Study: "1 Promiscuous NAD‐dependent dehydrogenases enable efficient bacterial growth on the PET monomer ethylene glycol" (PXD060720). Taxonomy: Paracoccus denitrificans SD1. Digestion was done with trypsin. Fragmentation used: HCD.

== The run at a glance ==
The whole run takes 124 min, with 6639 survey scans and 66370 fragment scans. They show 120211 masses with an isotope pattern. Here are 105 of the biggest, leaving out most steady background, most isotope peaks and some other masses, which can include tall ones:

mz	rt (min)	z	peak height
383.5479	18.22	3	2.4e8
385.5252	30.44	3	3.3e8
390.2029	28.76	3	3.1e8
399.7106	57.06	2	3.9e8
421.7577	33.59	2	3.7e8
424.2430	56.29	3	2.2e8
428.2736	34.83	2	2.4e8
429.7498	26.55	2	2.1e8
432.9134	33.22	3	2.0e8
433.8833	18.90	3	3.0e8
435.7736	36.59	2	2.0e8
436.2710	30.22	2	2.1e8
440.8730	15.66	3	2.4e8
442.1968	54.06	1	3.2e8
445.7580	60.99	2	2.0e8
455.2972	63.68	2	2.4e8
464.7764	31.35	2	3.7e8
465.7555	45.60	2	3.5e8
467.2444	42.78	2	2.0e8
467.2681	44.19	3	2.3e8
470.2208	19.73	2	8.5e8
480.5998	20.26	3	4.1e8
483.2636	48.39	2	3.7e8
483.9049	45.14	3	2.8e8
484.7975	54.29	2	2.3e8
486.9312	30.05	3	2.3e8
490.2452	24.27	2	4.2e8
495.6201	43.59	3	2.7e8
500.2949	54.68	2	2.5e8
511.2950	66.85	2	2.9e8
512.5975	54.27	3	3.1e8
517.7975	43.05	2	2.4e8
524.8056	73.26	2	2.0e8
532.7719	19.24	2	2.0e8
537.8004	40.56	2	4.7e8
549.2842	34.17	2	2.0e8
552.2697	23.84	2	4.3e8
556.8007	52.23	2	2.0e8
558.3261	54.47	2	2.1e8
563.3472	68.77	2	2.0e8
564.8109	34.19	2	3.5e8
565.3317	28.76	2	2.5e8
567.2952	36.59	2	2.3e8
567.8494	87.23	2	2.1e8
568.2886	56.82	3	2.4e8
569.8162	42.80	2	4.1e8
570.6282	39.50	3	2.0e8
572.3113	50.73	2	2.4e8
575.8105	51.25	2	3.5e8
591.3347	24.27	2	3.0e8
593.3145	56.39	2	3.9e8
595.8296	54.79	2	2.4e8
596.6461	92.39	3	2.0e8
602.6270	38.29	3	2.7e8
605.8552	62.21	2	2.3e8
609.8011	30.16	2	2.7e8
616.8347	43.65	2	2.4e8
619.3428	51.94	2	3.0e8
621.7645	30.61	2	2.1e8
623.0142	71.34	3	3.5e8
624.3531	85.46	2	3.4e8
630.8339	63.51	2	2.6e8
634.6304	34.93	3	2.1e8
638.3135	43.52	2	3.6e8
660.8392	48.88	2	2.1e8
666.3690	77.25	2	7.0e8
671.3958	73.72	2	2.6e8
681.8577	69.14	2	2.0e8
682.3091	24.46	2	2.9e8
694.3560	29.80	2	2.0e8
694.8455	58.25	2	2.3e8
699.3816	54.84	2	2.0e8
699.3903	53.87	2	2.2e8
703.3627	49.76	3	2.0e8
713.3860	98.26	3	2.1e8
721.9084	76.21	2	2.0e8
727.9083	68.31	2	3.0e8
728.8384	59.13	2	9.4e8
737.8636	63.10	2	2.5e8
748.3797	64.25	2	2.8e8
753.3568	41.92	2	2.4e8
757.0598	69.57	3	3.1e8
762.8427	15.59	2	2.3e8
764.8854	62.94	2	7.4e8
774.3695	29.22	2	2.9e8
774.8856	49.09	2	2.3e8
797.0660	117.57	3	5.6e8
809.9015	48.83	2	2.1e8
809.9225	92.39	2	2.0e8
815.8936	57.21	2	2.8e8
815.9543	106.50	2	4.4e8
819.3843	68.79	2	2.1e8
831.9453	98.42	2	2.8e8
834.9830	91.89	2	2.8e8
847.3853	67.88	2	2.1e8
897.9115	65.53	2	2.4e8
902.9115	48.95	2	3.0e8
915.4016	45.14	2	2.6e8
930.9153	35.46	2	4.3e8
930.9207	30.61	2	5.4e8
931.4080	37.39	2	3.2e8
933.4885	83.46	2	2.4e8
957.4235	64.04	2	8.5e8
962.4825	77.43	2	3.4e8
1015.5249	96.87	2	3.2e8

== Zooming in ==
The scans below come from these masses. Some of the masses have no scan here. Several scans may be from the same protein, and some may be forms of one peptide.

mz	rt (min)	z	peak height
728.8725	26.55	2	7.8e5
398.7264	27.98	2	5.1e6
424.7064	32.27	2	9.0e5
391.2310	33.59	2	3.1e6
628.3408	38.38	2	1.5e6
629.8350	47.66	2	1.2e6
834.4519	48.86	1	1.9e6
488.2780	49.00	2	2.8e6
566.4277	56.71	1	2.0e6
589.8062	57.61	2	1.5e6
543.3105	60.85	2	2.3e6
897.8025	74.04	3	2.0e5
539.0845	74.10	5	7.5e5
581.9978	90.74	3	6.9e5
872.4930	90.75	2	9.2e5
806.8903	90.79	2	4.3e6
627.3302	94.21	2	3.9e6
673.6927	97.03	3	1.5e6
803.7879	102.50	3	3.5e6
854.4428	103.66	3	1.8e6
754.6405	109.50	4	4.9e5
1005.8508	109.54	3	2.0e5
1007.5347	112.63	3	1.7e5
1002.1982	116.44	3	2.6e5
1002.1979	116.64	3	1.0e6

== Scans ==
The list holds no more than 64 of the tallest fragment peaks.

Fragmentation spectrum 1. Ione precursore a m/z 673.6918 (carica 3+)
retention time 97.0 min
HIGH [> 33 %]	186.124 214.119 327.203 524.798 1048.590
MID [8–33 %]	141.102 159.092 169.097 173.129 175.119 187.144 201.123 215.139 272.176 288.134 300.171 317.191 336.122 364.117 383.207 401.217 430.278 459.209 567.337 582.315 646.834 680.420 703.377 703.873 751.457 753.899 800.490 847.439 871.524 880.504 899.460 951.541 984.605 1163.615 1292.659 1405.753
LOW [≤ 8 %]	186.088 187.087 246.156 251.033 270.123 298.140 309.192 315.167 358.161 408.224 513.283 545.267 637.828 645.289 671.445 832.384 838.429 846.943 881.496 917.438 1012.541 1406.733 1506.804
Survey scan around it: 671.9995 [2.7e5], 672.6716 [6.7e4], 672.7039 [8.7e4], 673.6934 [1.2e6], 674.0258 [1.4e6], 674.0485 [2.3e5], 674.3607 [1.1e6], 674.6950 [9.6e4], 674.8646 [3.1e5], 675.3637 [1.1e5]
Potential peptides:
#1 NVLWTLEDPAEALHLAAR [almost certain, 99%]
Protein: Methyltransferase type 11 (Pden_2984, A1B6C3)
Ions assigned: 141.102 is int PA-CO; 159.092 is imm(W); 169.097 is int PA; 175.119 is y1+; 186.124 is a2+; 187.144 is int TL-CO; 214.119 is b2+; 215.139 is int TL; 246.156 is y2+; 270.123 is int WT-H2O; 272.176 is int LW-CO; 288.134 is int WT; 298.140 is int PAE; 300.171 is int LW; 309.192 is b3-H2O+; 317.191 is y3+; 327.203 is b3+; 358.161 is int LED; 383.207 is int LWT-H2O; 401.217 is int LWT; 430.278 is y4+; 459.209 is int TLED; 513.283 is b4+; 524.798 is y10++; 567.337 is y5+; 582.315 is y11++; 637.828 is y12-H2O++; 646.834 is y12++; 680.420 is y6+; 703.377 is y13++; 703.873 is y13++ isotope; 751.457 is y7+; 753.899 is y14++; 846.943 is y15++; 847.439 is y15++ isotope; 880.504 is y8+; 951.541 is y9+; 1048.590 is y10+; 1163.615 is y11+; 1292.659 is y12+; 1405.753 is y13+; 1506.804 is y14+

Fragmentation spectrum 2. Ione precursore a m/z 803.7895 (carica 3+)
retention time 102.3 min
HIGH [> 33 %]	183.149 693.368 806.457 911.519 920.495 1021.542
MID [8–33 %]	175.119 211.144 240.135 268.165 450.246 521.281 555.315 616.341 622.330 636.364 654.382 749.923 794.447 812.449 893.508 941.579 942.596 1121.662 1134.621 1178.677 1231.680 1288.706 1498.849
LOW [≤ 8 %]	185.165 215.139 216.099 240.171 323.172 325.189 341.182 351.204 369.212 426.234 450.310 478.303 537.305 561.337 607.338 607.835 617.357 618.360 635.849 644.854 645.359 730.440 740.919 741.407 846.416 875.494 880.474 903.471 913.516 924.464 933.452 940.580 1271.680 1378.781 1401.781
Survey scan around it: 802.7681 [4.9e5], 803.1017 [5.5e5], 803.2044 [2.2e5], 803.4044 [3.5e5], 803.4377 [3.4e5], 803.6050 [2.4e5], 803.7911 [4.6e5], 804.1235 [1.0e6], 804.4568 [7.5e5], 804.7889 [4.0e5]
Potential peptides:
#1 EKPGSVTLVPIGPLTNIATAFQR [almost certain, 99%]
Protein: Purine nucleosidase (Pden_4001, A1B973)
Ions assigned: 175.119 is y1+; 183.149 is int PI-CO; 211.144 is int PI; 215.139 is int TL; 216.099 is int TN; 240.135 is b2-H2O+; 268.165 is int PIG; 341.182 is b7-H2O++; 369.212 is int GPLT; 426.234 is int PLTN; 450.246 is y3+; 478.303 is int PIGPL; 521.281 is y4+; 555.315 is int PGSVTL; 561.337 is b11++; 607.338 is y11-H2O++; 607.835 is y11-NH3++; 616.341 is y11++; 622.330 is y5+; 635.849 is y12-H2O++; 644.854 is y12++; 645.359 is y12++ isotope; 693.368 is y6+; 740.919 is y14-H2O++; 741.407 is y14-NH3++; 749.923 is y14++; 794.447 is b8-H2O+; 806.457 is y7+; 812.449 is b8+; 893.508 is b9-H2O+; 903.471 is y8-NH3+; 911.519 is b9+; 920.495 is y8+; 1021.542 is y9+; 1121.662 is b11+; 1134.621 is y10+; 1178.677 is b12+; 1231.680 is y11+; 1271.680 is y12-NH3+; 1288.706 is y12+; 1401.781 is y13+; 1498.849 is y14+

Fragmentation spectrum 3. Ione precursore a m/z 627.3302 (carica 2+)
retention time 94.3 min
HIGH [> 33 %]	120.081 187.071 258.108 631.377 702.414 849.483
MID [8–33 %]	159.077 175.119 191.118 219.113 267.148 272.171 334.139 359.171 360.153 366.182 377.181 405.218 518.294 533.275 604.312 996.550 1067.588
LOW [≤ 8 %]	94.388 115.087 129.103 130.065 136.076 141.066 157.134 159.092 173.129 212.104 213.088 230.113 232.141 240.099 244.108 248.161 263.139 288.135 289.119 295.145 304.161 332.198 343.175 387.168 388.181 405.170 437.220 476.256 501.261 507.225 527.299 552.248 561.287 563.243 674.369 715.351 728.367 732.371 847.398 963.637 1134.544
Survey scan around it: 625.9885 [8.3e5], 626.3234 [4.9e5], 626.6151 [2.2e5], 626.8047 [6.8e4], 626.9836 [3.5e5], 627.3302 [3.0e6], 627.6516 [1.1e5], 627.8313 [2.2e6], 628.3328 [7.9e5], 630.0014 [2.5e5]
Potential peptides:
#1 ADAFFALLTER [almost certain, 99%]
Protein: Purine nucleosidase (Pden_4001, A1B973)
Ions assigned: 120.081 is imm(F); 159.077 is a2+; 175.119 is y1+; 187.071 is b2+; 191.118 is int AF-CO; 219.113 is int AF; 230.113 is a3+; 240.099 is b3-H2O+; 258.108 is b3+; 267.148 is int FF-CO; 295.145 is int FF; 304.161 is y2+; 332.198 is int FAL; 334.139 is int DAF; 366.182 is int AFF; 387.168 is b4-H2O+; 388.181 is y3-NH3+; 437.220 is int AFFA; 518.294 is y4+; 552.248 is b5+; 631.377 is y5+; 702.414 is y6+; 849.483 is y7+; 996.550 is y8+; 1067.588 is y9+

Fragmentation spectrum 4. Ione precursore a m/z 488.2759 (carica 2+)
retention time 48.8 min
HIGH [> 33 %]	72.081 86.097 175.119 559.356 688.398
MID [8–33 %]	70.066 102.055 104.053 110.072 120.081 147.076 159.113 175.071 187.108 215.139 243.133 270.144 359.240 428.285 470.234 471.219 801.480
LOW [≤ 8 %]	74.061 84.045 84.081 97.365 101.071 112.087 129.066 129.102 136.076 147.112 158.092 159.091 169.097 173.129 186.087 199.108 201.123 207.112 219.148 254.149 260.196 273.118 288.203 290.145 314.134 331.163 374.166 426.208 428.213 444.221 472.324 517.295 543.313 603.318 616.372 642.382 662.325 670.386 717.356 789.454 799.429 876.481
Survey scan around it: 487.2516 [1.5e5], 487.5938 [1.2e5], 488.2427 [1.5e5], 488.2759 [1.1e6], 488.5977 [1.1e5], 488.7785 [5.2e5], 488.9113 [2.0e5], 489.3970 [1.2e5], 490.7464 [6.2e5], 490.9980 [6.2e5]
Potential peptides:
#1 SSLESLALR [almost certain, 99%]
Protein: Transcriptional regulator, GntR family (Pden_1431, A1B1Y8)
Ions assigned: 84.045 is imm(E-H2O); 86.097 is imm(L/I); 102.055 is imm(E); 112.087 is imm(R-NH3); 147.076 is a2+; 158.092 is y1-NH3+; 173.129 is int SL-CO; 175.071 is b2+; 175.119 is y1+; 201.123 is int SL; 215.139 is int LE-CO; 243.133 is int LE; 270.144 is b3-H2O+; 288.203 is y2+; 359.240 is y3+; 472.324 is y4+; 559.356 is y5+; 670.386 is y6-H2O+; 688.398 is y6+; 801.480 is y7+
Probable second peptide in the scan: VSFVDPAIK [z=2] - 147.112 is y1+; 187.108 is b2+; 260.196 is y2+; 428.285 is y4+; 543.313 is y5+; 642.382 is y6+; 789.454 is y7+; 876.481 is y8+

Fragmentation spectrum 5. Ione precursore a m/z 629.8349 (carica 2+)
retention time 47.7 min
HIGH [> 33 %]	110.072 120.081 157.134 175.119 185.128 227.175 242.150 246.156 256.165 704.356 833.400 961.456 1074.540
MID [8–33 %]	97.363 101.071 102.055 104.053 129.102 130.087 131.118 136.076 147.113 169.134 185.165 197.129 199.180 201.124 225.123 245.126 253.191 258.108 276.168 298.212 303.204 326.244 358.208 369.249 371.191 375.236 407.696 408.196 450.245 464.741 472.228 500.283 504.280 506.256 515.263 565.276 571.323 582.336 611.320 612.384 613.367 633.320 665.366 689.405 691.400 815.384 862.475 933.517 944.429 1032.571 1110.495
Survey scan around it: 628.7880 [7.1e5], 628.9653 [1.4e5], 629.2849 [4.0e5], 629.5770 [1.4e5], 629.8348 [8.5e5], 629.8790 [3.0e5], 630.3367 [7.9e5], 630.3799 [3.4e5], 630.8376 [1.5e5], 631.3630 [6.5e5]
Potential peptides:
#1 AILQEAEEVTR [almost certain, 99%]
Protein: Transcriptional regulator, GntR family (Pden_1431, A1B1Y8)
Ions assigned: 101.071 is imm(Q); 102.055 is imm(E); 157.134 is a2+; 175.119 is y1+; 185.128 is b2+; 201.124 is int VT; 242.150 is int LQ; 258.108 is int QE; 276.168 is y2+; 298.212 is b3+; 358.208 is y3-NH3+; 371.191 is int LQE; 375.236 is y3+; 408.196 is y7-H2O++; 472.228 is y8-H2O++; 504.280 is y4+; 633.320 is y5+; 704.356 is y6+; 815.384 is y7-H2O+; 833.400 is y7+; 944.429 is y8-NH3+; 961.456 is y8+; 1074.540 is y9+
Probable second peptide in the scan: LLVAYKPLDAR [z=2] - 227.175 is b2+; 246.156 is y2+; 326.244 is b3+; 571.323 is y5+; 862.475 is y7+; 933.517 is y8+

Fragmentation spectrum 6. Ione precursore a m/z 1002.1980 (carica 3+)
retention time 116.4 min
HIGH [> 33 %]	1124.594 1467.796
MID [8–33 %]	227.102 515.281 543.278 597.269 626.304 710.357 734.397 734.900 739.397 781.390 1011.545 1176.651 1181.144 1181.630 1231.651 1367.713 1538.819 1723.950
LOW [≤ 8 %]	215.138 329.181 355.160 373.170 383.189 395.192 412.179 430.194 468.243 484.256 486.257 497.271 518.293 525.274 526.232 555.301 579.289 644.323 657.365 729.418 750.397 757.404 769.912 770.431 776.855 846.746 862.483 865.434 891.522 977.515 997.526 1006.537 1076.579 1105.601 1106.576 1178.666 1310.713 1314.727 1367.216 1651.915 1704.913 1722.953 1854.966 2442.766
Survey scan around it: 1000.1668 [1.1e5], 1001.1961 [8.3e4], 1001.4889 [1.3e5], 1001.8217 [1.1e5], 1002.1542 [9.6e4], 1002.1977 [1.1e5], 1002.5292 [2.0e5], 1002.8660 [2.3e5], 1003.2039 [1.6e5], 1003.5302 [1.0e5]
Potential peptides:
#1 TGLDGVTLPEPAMALAPGHAVDFLIETLR [almost certain, 98%]
Protein: Purine nucleosidase (Pden_4001, A1B973)
Ions assigned: 215.138 is int TL; 227.102 is int PE; 373.170 is int DGVT; 395.192 is int PEPA; 484.256 is int PAMAL; 515.281 is a6+; 518.293 is y4+; 525.274 is b6-H2O+; 526.232 is int PEPAM; 543.278 is b6+; 597.269 is int PEPAMA; 626.304 is b7-H2O+; 644.323 is b7+; 657.365 is y11++; 729.418 is a8+; 734.397 is y13++; 734.900 is y13++ isotope; 739.397 is b8-H2O+; 757.404 is b8+; 769.912 is y14++; 891.522 is y7+; 1006.537 is y8+; 1011.545 is y19++; 1124.594 is y21++; 1176.651 is y10+; 1181.144 is y22++; 1231.651 is y23++; 1367.216 is y26++; 1367.713 is y26++ isotope; 1467.796 is y13+; 1538.819 is y14+; 1651.915 is y15+; 1704.913 is y16-H2O+; 1722.953 is y16+

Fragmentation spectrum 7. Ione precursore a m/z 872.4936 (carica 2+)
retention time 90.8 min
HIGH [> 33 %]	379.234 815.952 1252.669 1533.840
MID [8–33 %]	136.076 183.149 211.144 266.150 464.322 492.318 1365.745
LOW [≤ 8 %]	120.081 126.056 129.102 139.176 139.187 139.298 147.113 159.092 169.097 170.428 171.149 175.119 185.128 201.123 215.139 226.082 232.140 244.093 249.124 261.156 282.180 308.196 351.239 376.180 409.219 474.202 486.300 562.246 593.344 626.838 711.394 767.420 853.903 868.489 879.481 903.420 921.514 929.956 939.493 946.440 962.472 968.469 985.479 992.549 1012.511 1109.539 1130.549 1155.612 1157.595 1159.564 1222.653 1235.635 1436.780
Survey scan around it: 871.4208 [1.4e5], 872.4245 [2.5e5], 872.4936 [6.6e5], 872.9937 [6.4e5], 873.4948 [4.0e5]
Potential peptides:
#1 LPPALPYATQVAIFSR [almost certain, 99%]
Protein: Endonuclease III (nth, A1B613)
Ions assigned: 120.081 is imm(F); 136.076 is imm(Y); 169.097 is int PA; 175.119 is y1+; 183.149 is a2+; 185.128 is int AL; 211.144 is b2+; 266.150 is int PPA; 282.180 is int PAL; 308.196 is b3+; 351.239 is a4+; 379.234 is b4+; 409.219 is y3+; 464.322 is a5+; 492.318 is b5+; 593.344 is y5+; 626.838 is y11++; 767.420 is y14++; 815.952 is y15++; 921.514 is y8+; 992.549 is y9+; 1155.612 is y10+; 1235.635 is y11-NH3+; 1252.669 is y11+; 1365.745 is y12+; 1436.780 is y13+; 1533.840 is y14+

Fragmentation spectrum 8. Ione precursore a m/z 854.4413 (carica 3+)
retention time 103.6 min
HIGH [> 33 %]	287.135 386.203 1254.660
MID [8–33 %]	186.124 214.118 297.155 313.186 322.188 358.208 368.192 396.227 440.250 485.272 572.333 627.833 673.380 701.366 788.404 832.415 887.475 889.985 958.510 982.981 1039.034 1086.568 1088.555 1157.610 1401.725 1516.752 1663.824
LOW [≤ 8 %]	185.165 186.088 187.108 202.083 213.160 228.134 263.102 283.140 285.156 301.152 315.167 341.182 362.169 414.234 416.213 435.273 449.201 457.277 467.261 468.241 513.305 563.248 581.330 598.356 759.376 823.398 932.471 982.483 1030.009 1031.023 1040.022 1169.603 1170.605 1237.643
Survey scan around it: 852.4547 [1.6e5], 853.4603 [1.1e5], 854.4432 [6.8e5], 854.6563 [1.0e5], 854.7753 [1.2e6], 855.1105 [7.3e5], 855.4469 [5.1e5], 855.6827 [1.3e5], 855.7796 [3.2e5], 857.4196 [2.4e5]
Potential peptides:
#1 TANVVLNSVFDFPAQAVDTHIFR [almost certain, 99%]
Protein: Endonuclease III (nth, A1B613)
Ions assigned: 185.165 is int VL-CO; 186.088 is int AN; 186.124 is int NV-CO; 187.108 is int SV; 202.083 is int NS; 213.160 is int VL; 214.118 is int NV; 228.134 is int LN; 263.102 is int FD; 283.140 is int NSV-H2O; 285.156 is int ANV; 287.135 is b3+; 297.155 is int PAQ; 301.152 is int NSV; 313.186 is int NVV; 315.167 is int LNS; 322.188 is y2+; 358.208 is a4+; 362.169 is int VFD; 368.192 is b4-H2O+; 386.203 is b4+; 414.234 is int VLNS; 435.273 is y3+; 449.201 is int SVFD; 457.277 is a5+; 467.261 is b5-H2O+; 468.241 is b5-NH3+; 485.272 is b5+; 572.333 is y4+; 581.330 is b6-NH3+; 598.356 is b6+; 627.833 is y11++; 673.380 is y5+; 701.366 is y12++; 788.404 is y6+; 832.415 is y14++; 887.475 is y7+; 958.510 is y8+; 982.483 is y17++; 982.981 is y17++ isotope; 1039.034 is y18++; 1086.568 is y9+; 1088.555 is y19++; 1157.610 is y10+; 1237.643 is y11-NH3+; 1254.660 is y11+; 1401.725 is y12+; 1516.752 is y13+; 1663.824 is y14+

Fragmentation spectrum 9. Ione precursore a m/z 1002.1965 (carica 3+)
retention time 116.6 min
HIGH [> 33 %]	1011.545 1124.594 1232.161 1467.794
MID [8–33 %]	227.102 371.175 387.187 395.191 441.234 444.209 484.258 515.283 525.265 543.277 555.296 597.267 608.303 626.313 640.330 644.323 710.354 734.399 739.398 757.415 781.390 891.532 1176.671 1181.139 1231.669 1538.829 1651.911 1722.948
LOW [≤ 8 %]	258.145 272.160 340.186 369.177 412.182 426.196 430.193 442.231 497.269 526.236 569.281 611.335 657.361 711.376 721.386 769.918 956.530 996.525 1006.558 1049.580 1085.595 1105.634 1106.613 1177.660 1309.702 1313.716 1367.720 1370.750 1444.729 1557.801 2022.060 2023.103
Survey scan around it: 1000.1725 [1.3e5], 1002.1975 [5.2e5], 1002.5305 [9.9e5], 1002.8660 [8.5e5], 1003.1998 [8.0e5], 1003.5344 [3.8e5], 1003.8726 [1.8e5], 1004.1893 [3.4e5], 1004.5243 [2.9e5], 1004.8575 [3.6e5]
Same precursor as scan 6 and at about the same time. Recurring here: scan 6's y14+, y14++, y15+, y16+, y19++, y21++, y22++ and y23++.
Potential peptides:
#1 TGLDGVTLPEPAMALAPGHAVDFLIETLR [almost certain, 99%]
Protein: Purine nucleosidase (Pden_4001, A1B973)
Ions assigned: 227.102 is int PE; 258.145 is int GVT; 272.160 is b3+; 340.186 is int LPE; 369.177 is b4-H2O+; 371.175 is int PAMA; 387.187 is b4+; 395.191 is int PEPA; 426.196 is b5-H2O+; 441.234 is int TLPE; 444.209 is b5+; 484.258 is int PAMAL; 515.283 is a6+; 525.265 is b6-H2O+; 526.236 is int PEPAM; 543.277 is b6+; 555.296 is int PAMALA; 597.267 is int PEPAMA; 626.313 is b7-H2O+; 644.323 is b7+; 657.361 is y11++; 734.399 is y13++; 739.398 is b8-H2O+; 757.415 is b8+; 769.918 is y14++; 891.532 is y7+; 996.525 is parent-NH3+++; 1006.558 is y8+; 1011.545 is y19++; 1105.634 is y9+; 1124.594 is y21++; 1176.671 is y10+; 1181.139 is y22++; 1231.669 is y23++; 1232.161 is y23++ isotope; 1309.702 is y25++; 1313.716 is y11+; 1370.750 is y12+; 1467.794 is y13+; 1538.829 is y14+; 1651.911 is y15+; 1722.948 is y16+; 2022.060 is y19+

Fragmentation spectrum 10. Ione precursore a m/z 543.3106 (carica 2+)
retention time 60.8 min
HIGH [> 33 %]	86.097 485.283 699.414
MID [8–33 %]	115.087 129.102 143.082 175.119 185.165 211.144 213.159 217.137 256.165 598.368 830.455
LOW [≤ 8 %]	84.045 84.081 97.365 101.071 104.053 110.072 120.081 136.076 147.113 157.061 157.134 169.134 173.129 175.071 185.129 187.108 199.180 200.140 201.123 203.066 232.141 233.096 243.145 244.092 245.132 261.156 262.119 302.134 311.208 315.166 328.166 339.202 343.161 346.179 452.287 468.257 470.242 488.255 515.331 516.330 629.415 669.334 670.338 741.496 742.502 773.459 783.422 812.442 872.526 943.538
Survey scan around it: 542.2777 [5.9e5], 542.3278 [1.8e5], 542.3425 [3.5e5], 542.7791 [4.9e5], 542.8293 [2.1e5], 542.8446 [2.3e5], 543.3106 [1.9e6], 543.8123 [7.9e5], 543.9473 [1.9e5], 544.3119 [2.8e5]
Potential peptides:
#1 AALMTLPGVGR [almost certain, 99%]
Protein: Endonuclease III (nth, A1B613)
Ions assigned: 86.097 is imm(L/I); 104.053 is imm(M); 115.087 is a2+; 143.082 is b2+; 157.134 is int AL-CO; 175.119 is y1+; 185.129 is int AL; 211.144 is int LP; 217.137 is int LM-CO; 232.141 is y2+; 233.096 is int MT; 243.145 is y5++; 245.132 is int LM; 256.165 is b3+; 328.166 is int LMT-H2O; 346.179 is int LMT; 468.257 is y5-NH3+; 470.242 is b5-H2O+; 485.283 is y5+; 488.255 is b5+; 598.368 is y6+; 699.414 is y7+; 812.442 is y8-H2O+; 830.455 is y8+; 943.538 is y9+

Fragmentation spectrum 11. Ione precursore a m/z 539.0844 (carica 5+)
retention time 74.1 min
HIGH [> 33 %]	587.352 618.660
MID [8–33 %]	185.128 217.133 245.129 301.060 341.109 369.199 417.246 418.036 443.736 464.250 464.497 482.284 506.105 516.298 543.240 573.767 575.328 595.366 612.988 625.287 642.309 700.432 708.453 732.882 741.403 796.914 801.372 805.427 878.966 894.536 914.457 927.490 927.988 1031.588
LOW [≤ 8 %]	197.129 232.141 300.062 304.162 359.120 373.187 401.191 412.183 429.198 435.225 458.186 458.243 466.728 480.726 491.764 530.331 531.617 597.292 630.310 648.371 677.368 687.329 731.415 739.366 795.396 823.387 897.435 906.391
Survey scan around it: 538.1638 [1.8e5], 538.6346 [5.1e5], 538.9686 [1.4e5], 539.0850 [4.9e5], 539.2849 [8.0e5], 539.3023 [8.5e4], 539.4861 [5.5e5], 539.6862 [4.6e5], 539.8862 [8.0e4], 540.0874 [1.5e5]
Potential peptides:
#1 AIEDNVPVPFQQNAHHWLILHGR [almost certain, 99%]
Protein: Endonuclease III (nth, A1B613)
Ions assigned: 185.128 is b2+; 197.129 is int VP; 217.133 is int PF-CO; 232.141 is y2+; 245.129 is int PF; 341.109 is int EDN-H2O; 359.120 is int EDN; 369.199 is y3+; 373.187 is int PFQ; 429.198 is b4+; 458.186 is int EDNV; 482.284 is y4+; 516.298 is y8++; 543.240 is b5+; 595.366 is y5+; 618.660 is y15+++; 625.287 is b6-NH3+; 642.309 is b6+; 677.368 is y11++; 708.453 is y6+; 732.882 is y12-NH3++; 739.366 is b7+; 741.403 is y12++; 796.914 is y13-NH3++; 805.427 is y13++; 878.966 is y14++; 894.536 is y7+; 927.490 is y15++; 927.988 is y15++ isotope; 1031.588 is y8+

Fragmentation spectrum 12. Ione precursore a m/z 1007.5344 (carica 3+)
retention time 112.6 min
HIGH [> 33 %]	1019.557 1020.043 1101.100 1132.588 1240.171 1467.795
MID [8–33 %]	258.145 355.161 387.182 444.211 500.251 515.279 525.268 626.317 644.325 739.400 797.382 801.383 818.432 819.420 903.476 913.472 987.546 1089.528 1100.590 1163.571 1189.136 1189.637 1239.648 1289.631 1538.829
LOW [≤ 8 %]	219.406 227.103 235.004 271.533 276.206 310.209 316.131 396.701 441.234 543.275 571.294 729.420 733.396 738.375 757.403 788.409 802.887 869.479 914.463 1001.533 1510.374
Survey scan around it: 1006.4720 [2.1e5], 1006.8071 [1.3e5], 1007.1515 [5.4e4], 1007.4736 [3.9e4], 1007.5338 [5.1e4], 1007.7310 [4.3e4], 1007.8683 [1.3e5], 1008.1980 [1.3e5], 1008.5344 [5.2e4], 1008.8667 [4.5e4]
Compared with scan 6, the neutral mass is about 16.01 Da heavier. Recurring here: that scan's b6+, b7+, b8+, y13+ and y14+. Moved by the same mass, divided by the ion's charge: that scan's y19++ to 1019.557, y21++ to 1132.588, y22++ to 1189.136, y23++ to 1239.648.
Potential peptides:
#1 TGLDGVTLPEPAM(ox)ALAPGHAVDFLIETLR [highly likely, 90%]
Protein: Purine nucleosidase (Pden_4001, A1B973)
Ions assigned: 227.103 is int PE; 258.145 is int GVT; 316.131 is int PAM(ox); 387.182 is b4+; 441.234 is int TLPE; 444.211 is b5+; 500.251 is int PAM(ox)AL; 515.279 is a6+; 525.268 is b6-H2O+; 543.275 is b6+; 571.294 is int PAM(ox)ALA; 626.317 is b7-H2O+; 644.325 is b7+; 739.400 is b8-H2O+; 757.403 is b8+; 987.546 is y19-CH4SO++; 1001.533 is parent-H2O+++; 1019.557 is y19++; 1100.590 is y21-CH4SO++; 1101.100 is y21-CH4SO++ isotope; 1132.588 is y21++; 1189.136 is y22++; 1239.648 is y23++; 1467.795 is y13+; 1538.829 is y14+

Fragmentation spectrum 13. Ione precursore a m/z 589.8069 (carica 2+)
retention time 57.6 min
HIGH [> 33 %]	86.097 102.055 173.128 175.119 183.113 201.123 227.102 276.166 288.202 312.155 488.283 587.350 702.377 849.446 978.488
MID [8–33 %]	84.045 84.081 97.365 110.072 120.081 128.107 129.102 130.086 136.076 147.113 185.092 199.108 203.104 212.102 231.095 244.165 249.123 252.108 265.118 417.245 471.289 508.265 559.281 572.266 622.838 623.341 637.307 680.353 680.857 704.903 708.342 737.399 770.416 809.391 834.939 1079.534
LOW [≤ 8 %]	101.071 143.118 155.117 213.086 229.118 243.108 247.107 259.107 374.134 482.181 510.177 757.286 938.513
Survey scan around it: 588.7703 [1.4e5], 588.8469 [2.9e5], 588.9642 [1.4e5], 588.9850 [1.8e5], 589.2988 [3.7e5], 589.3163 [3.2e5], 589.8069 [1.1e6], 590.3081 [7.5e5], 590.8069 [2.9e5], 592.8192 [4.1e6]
Potential peptides:
#1 VTEFDVAELR [almost certain, 99%]
Protein: Transcriptional regulator, GntR family (Pden_1431, A1B1Y8)
Ions assigned: 84.045 is imm(E-H2O); 86.097 is imm(L/I); 102.055 is imm(E); 120.081 is imm(F); 173.128 is a2+; 175.119 is y1+; 183.113 is b2-H2O+; 201.123 is b2+; 203.104 is int TE-CO; 213.086 is int TE-H2O; 231.095 is int TE; 288.202 is y2+; 312.155 is b3-H2O+; 417.245 is y3+; 488.283 is y4+; 587.350 is y5+; 702.377 is y6+; 849.446 is y7+; 978.488 is y8+; 1079.534 is y9+

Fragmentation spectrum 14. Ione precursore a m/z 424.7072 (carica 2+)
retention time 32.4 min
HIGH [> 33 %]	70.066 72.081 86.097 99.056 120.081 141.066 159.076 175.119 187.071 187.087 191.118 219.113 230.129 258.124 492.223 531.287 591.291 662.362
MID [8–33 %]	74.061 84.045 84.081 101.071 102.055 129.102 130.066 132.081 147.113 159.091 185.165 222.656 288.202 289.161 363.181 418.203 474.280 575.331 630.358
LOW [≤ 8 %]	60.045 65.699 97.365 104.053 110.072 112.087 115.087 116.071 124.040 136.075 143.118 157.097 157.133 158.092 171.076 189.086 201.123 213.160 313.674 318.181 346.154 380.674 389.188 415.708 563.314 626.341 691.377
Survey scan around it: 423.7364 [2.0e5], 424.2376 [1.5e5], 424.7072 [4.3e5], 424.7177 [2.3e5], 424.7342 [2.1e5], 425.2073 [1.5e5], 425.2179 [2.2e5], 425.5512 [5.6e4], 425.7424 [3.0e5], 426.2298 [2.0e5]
Potential peptides:
#1 AWVEGMR [almost certain, 99%]
Protein: Purine nucleosidase (Pden_4001, A1B973)
Ions assigned: 72.081 is imm(V); 84.045 is imm(E-H2O); 102.055 is imm(E); 104.053 is imm(M); 112.087 is imm(R-NH3); 158.092 is y1-NH3+; 159.091 is imm(W); 175.119 is y1+; 230.129 is a2+; 258.124 is b2+; 346.154 is y3-NH3+; 363.181 is y3+; 380.674 is y6-NH3++; 389.188 is y6++; 492.223 is y4+; 591.291 is y5+

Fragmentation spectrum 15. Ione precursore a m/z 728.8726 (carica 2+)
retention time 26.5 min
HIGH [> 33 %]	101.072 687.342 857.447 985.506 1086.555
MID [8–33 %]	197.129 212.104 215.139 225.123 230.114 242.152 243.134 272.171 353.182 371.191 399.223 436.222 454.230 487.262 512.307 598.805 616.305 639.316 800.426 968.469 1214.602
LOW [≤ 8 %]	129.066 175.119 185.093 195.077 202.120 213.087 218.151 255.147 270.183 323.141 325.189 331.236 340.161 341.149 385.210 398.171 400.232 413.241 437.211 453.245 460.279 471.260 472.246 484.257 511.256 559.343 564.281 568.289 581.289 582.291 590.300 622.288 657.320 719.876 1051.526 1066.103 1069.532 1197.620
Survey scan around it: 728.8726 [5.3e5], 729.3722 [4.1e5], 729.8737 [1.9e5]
Potential peptides:
#1 ELQTQGLAESQPR [almost certain, 99%]
Protein: Transcriptional regulator, GntR family (Pden_1431, A1B1Y8)
Ions assigned: 101.072 is imm(Q); 175.119 is y1+; 202.120 is int QT-CO; 212.104 is int QT-H2O; 215.139 is a2+; 225.123 is b2-H2O+; 230.114 is int QT; 242.152 is int LQ; 243.134 is b2+; 255.147 is y2-NH3+; 272.171 is y2+; 353.182 is b3-H2O+; 371.191 is b3+; 400.232 is y3+; 454.230 is b4-H2O+; 471.260 is int LQTQ; 487.262 is y4+; 582.291 is b5-H2O+; 598.805 is y11-H2O++; 616.305 is y5+; 639.316 is b6-H2O+; 657.320 is b6+; 687.342 is y6+; 800.426 is y7+; 857.447 is y8+; 985.506 is y9+; 1069.532 is y10-NH3+; 1086.555 is y10+; 1214.602 is y11+

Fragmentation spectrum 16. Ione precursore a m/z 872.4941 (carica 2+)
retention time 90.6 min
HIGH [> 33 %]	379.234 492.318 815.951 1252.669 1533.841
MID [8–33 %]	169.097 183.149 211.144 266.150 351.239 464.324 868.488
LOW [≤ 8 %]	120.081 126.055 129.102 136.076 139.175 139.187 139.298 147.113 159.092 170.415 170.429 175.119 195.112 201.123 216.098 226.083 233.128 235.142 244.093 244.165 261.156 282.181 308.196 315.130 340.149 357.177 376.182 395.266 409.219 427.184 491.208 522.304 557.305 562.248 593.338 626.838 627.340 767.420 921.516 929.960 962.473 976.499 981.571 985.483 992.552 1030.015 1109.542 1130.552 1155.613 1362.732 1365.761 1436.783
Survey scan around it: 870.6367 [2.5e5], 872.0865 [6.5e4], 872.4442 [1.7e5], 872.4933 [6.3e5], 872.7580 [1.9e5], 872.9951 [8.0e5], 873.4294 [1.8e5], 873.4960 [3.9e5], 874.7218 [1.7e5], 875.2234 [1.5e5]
Same precursor as scan 7 and at about the same time. Shared peaks include scan 7's y10+, y11+, y11++, y12+, y13+, y14+, y14++ and y15++.
Potential peptides:
#1 LPPALPYATQVAIFSR [almost certain, 99%]
Protein: Endonuclease III (nth, A1B613)
Ions assigned: 120.081 is imm(F); 136.076 is imm(Y); 169.097 is int PA; 175.119 is y1+; 183.149 is a2+; 195.112 is int PP; 211.144 is b2+; 266.150 is int PPA; 282.181 is int PAL; 308.196 is b3+; 351.239 is a4+; 379.234 is b4+; 409.219 is y3+; 464.324 is a5+; 492.318 is b5+; 522.304 is y4+; 593.338 is y5+; 626.838 is y11++; 627.340 is y11++ isotope; 767.420 is y14++; 815.951 is y15++; 921.516 is y8+; 992.552 is y9+; 1155.613 is y10+; 1252.669 is y11+; 1365.761 is y12+; 1436.783 is y13+; 1533.841 is y14+

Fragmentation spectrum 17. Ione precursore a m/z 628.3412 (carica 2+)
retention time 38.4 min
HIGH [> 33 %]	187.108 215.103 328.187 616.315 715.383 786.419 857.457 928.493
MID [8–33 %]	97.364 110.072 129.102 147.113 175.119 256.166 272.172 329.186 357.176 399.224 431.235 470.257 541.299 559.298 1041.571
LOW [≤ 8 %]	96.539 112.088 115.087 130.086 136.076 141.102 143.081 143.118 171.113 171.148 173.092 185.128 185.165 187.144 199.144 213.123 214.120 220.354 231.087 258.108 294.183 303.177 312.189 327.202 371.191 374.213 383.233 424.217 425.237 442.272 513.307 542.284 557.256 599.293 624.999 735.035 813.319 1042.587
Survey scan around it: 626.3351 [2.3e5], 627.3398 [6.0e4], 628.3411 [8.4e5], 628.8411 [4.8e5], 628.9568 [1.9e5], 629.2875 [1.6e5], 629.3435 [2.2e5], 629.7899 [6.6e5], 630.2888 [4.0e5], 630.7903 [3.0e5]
Potential peptides:
#1 DVLAAAVGQGAQR [almost certain, 99%]
Protein: Methyltransferase type 11 (Pden_2984, A1B6C3)
Ions assigned: 112.088 is imm(R-NH3); 115.087 is int AA-CO; 143.081 is int AA; 143.118 is int AV-CO; 171.113 is int AV; 175.119 is y1+; 185.128 is int LA; 187.108 is a2+; 214.120 is int AAA; 215.103 is b2+; 256.166 is int LAA; 303.177 is y2+; 327.202 is int LAAA; 328.187 is b3+; 374.213 is y3+; 399.224 is b4+; 431.235 is y4+; 470.257 is b5+; 541.299 is b6+; 559.298 is y5+; 599.293 is y6-NH3+; 616.315 is y6+; 715.383 is y7+; 786.419 is y8+; 857.457 is y9+; 928.493 is y10+; 1041.571 is y11+

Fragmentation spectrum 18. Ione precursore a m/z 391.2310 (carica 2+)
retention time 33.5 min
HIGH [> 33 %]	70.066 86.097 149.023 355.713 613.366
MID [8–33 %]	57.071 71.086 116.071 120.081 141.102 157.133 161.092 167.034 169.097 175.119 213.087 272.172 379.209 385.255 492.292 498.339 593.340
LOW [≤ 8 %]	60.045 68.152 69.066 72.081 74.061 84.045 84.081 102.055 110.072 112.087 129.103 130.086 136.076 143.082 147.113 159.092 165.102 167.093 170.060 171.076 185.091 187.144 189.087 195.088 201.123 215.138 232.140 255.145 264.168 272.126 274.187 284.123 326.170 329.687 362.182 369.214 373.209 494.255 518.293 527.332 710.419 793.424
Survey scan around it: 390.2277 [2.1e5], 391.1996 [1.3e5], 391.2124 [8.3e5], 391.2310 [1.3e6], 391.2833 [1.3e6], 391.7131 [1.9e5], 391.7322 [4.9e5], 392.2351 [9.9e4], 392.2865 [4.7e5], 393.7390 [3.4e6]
Potential peptides:
#1 APDIIPR [almost certain, 99%]
Protein: Purine nucleosidase (Pden_4001, A1B973)
Ions assigned: 70.066 is imm(P); 86.097 is imm(L/I); 112.087 is imm(R-NH3); 141.102 is a2+; 169.097 is b2+; 175.119 is y1+; 185.091 is int PD-CO; 213.087 is int PD; 255.145 is y2-NH3+; 272.172 is y2+; 284.123 is b3+; 326.170 is int PDI; 355.713 is y6++; 385.255 is y3+; 498.339 is y4+; 613.366 is y5+; 710.419 is y6+

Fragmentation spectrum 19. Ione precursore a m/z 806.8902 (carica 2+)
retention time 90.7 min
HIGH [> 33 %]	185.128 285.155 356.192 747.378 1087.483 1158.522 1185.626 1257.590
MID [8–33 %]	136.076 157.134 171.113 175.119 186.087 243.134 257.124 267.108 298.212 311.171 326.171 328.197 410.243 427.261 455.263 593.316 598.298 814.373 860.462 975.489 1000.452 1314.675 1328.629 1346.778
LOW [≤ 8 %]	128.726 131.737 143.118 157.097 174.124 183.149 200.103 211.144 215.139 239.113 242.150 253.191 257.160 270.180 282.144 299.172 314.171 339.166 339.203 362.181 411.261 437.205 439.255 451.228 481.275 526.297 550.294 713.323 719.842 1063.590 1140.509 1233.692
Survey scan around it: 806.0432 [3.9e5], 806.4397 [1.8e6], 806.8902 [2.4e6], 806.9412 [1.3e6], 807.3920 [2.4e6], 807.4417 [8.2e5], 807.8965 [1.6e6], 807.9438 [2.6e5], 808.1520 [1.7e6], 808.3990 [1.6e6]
Potential peptides:
#1 VGQAVASWTDFFER [almost certain, 99%]
Protein: Purine nucleosidase (Pden_4001, A1B973)
Ions assigned: 143.118 is int AV-CO; 157.097 is b2+; 171.113 is int AV; 175.119 is y1+; 186.087 is int GQ; 200.103 is int QA; 242.150 is int AVA; 257.124 is int GQA; 257.160 is a3+; 285.155 is b3+; 299.172 is int QAV; 328.197 is a4+; 339.166 is b4-NH3+; 356.192 is b4+; 451.228 is y3+; 455.263 is b5+; 526.297 is b6+; 598.298 is y4+; 713.323 is y5+; 719.842 is y12-H2O++; 814.373 is y6+; 1000.452 is y7+; 1087.483 is y8+; 1140.509 is y9-H2O+; 1158.522 is y9+; 1257.590 is y10+; 1328.629 is y11+

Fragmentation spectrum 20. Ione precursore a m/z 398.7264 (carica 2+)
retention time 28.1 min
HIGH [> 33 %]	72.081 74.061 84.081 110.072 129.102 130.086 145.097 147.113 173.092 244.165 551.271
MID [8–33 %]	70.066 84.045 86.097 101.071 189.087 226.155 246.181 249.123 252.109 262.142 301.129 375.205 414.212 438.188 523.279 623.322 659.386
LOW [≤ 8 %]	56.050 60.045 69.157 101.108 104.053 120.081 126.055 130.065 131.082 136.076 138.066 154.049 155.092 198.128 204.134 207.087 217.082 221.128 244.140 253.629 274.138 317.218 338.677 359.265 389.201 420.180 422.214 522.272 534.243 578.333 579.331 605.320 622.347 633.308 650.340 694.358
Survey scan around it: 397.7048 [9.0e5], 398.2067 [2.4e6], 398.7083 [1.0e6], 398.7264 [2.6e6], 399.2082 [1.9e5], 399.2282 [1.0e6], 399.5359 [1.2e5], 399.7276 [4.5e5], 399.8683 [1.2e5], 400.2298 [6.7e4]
Potential peptides:
#1 HVGWIGK [about even, 45%]
Protein: Transcriptional regulator, GntR family (Pden_1431, A1B1Y8), if the peptide is right
Ions assigned: 72.081 is imm(V); 84.081 is imm(K-NH3); 86.097 is imm(L/I); 101.108 is imm(K); 110.072 is imm(H); 129.102 is y1-H2O+; 130.086 is y1-NH3+; 147.113 is y1+; 204.134 is y2+; 317.218 is y3+; 414.212 is int GWIG; 622.347 is a6+; 650.340 is b6+; 659.386 is y6+

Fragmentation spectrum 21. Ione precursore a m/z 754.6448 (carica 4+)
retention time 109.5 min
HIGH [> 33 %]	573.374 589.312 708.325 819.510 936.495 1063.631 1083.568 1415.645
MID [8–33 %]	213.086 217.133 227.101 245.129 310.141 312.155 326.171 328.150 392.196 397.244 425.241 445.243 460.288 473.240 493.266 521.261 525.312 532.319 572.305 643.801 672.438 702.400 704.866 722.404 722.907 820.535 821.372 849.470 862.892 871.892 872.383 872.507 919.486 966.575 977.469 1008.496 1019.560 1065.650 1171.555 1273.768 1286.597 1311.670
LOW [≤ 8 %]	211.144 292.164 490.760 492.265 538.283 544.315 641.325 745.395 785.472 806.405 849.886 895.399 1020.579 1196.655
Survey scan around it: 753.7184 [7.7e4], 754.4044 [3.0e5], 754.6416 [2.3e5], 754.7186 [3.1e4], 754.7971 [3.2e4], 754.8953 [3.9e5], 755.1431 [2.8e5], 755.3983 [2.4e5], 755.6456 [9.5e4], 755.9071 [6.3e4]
Potential peptides:
#1 FVHHPYGGLYDEPETPIPFFVLTAIR [highly likely, 90%]
Protein: Methyltransferase type 11 (Pden_2984, A1B6C3)
Ions assigned: 211.144 is int PI; 217.133 is int PF-CO; 227.101 is int EP; 245.129 is int PF; 310.141 is int PET-H2O; 328.150 is int PET; 392.196 is int PFF; 460.288 is y4+; 493.266 is a4+; 521.261 is b4+; 532.319 is y9++; 538.283 is int PETPI; 573.374 is y5+; 643.801 is b11++; 672.438 is y6+; 708.325 is b12++; 819.510 is y7+; 821.372 is b14++; 862.892 is b15-H2O++; 871.892 is b15++; 966.575 is y8+; 1008.496 is b9+; 1063.631 is y9+; 1171.555 is b10+; 1273.768 is y11+; 1286.597 is b11+; 1415.645 is b12+

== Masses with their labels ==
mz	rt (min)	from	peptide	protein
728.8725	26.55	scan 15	ELQTQGLAESQPR	Transcriptional regulator, GntR family (A1B1Y8)
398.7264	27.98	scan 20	HVGWIGK (only a guess)	Transcriptional regulator, GntR family (A1B1Y8), if the peptide is right
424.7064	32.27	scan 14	AWVEGMR	Purine nucleosidase (A1B973)
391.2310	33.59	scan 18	APDIIPR	Purine nucleosidase (A1B973)
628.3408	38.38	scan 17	DVLAAAVGQGAQR	Methyltransferase type 11 (A1B6C3)
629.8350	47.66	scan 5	AILQEAEEVTR	Transcriptional regulator, GntR family (A1B1Y8)
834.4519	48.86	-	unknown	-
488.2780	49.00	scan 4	SSLESLALR	Transcriptional regulator, GntR family (A1B1Y8)
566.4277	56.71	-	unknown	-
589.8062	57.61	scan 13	VTEFDVAELR	Transcriptional regulator, GntR family (A1B1Y8)
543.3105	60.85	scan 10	AALMTLPGVGR	nth
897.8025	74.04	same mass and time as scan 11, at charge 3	AIEDNVPVPFQQNAHHWLILHGR	nth
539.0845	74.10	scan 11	AIEDNVPVPFQQNAHHWLILHGR	nth
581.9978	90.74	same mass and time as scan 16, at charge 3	LPPALPYATQVAIFSR	nth
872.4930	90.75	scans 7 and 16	LPPALPYATQVAIFSR	nth
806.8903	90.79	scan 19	VGQAVASWTDFFER	Purine nucleosidase (A1B973)
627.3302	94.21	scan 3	ADAFFALLTER	Purine nucleosidase (A1B973)
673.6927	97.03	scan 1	NVLWTLEDPAEALHLAAR	Methyltransferase type 11 (A1B6C3)
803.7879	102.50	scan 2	EKPGSVTLVPIGPLTNIATAFQR	Purine nucleosidase (A1B973)
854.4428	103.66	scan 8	TANVVLNSVFDFPAQAVDTHIFR	nth
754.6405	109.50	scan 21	FVHHPYGGLYDEPETPIPFFVLTAIR	Methyltransferase type 11 (A1B6C3)
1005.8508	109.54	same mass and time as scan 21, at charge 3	FVHHPYGGLYDEPETPIPFFVLTAIR	Methyltransferase type 11 (A1B6C3)
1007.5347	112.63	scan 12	TGLDGVTLPEPAM(ox)ALAPGHAVDFLIETLR	Purine nucleosidase (A1B973)
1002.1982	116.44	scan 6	TGLDGVTLPEPAMALAPGHAVDFLIETLR	Purine nucleosidase (A1B973)
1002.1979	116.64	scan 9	TGLDGVTLPEPAMALAPGHAVDFLIETLR	Purine nucleosidase (A1B973)

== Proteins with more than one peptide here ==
- Scans 1, 17 and 21: 3 peptides of Methyltransferase type 11 (Pden_2984, A1B6C3). These scans cover residues 37-49, 119-136 and 196-221 of its 227 residues.
- Scans 2, 3, 6, 9, 12, 14, 18 and 19: 6 peptides of Purine nucleosidase (Pden_4001, A1B973). These scans cover residues 85-113, 115-144, 202-208, 213-226 and 296-306 of its 315 residues.
- Scans 4, 5, 13 and 15: 4 peptides of Transcriptional regulator, GntR family (Pden_1431, A1B1Y8). These scans cover residues 54-66, 71-80, 87-95 and 104-114 of its 222 residues. Scan 20 may belong here too.
- Scans 7, 8, 10, 11 and 16: 4 peptides of Endonuclease III (nth, A1B613). These scans cover residues 9-24, 121-131, 133-155 and 174-196 of its 222 residues.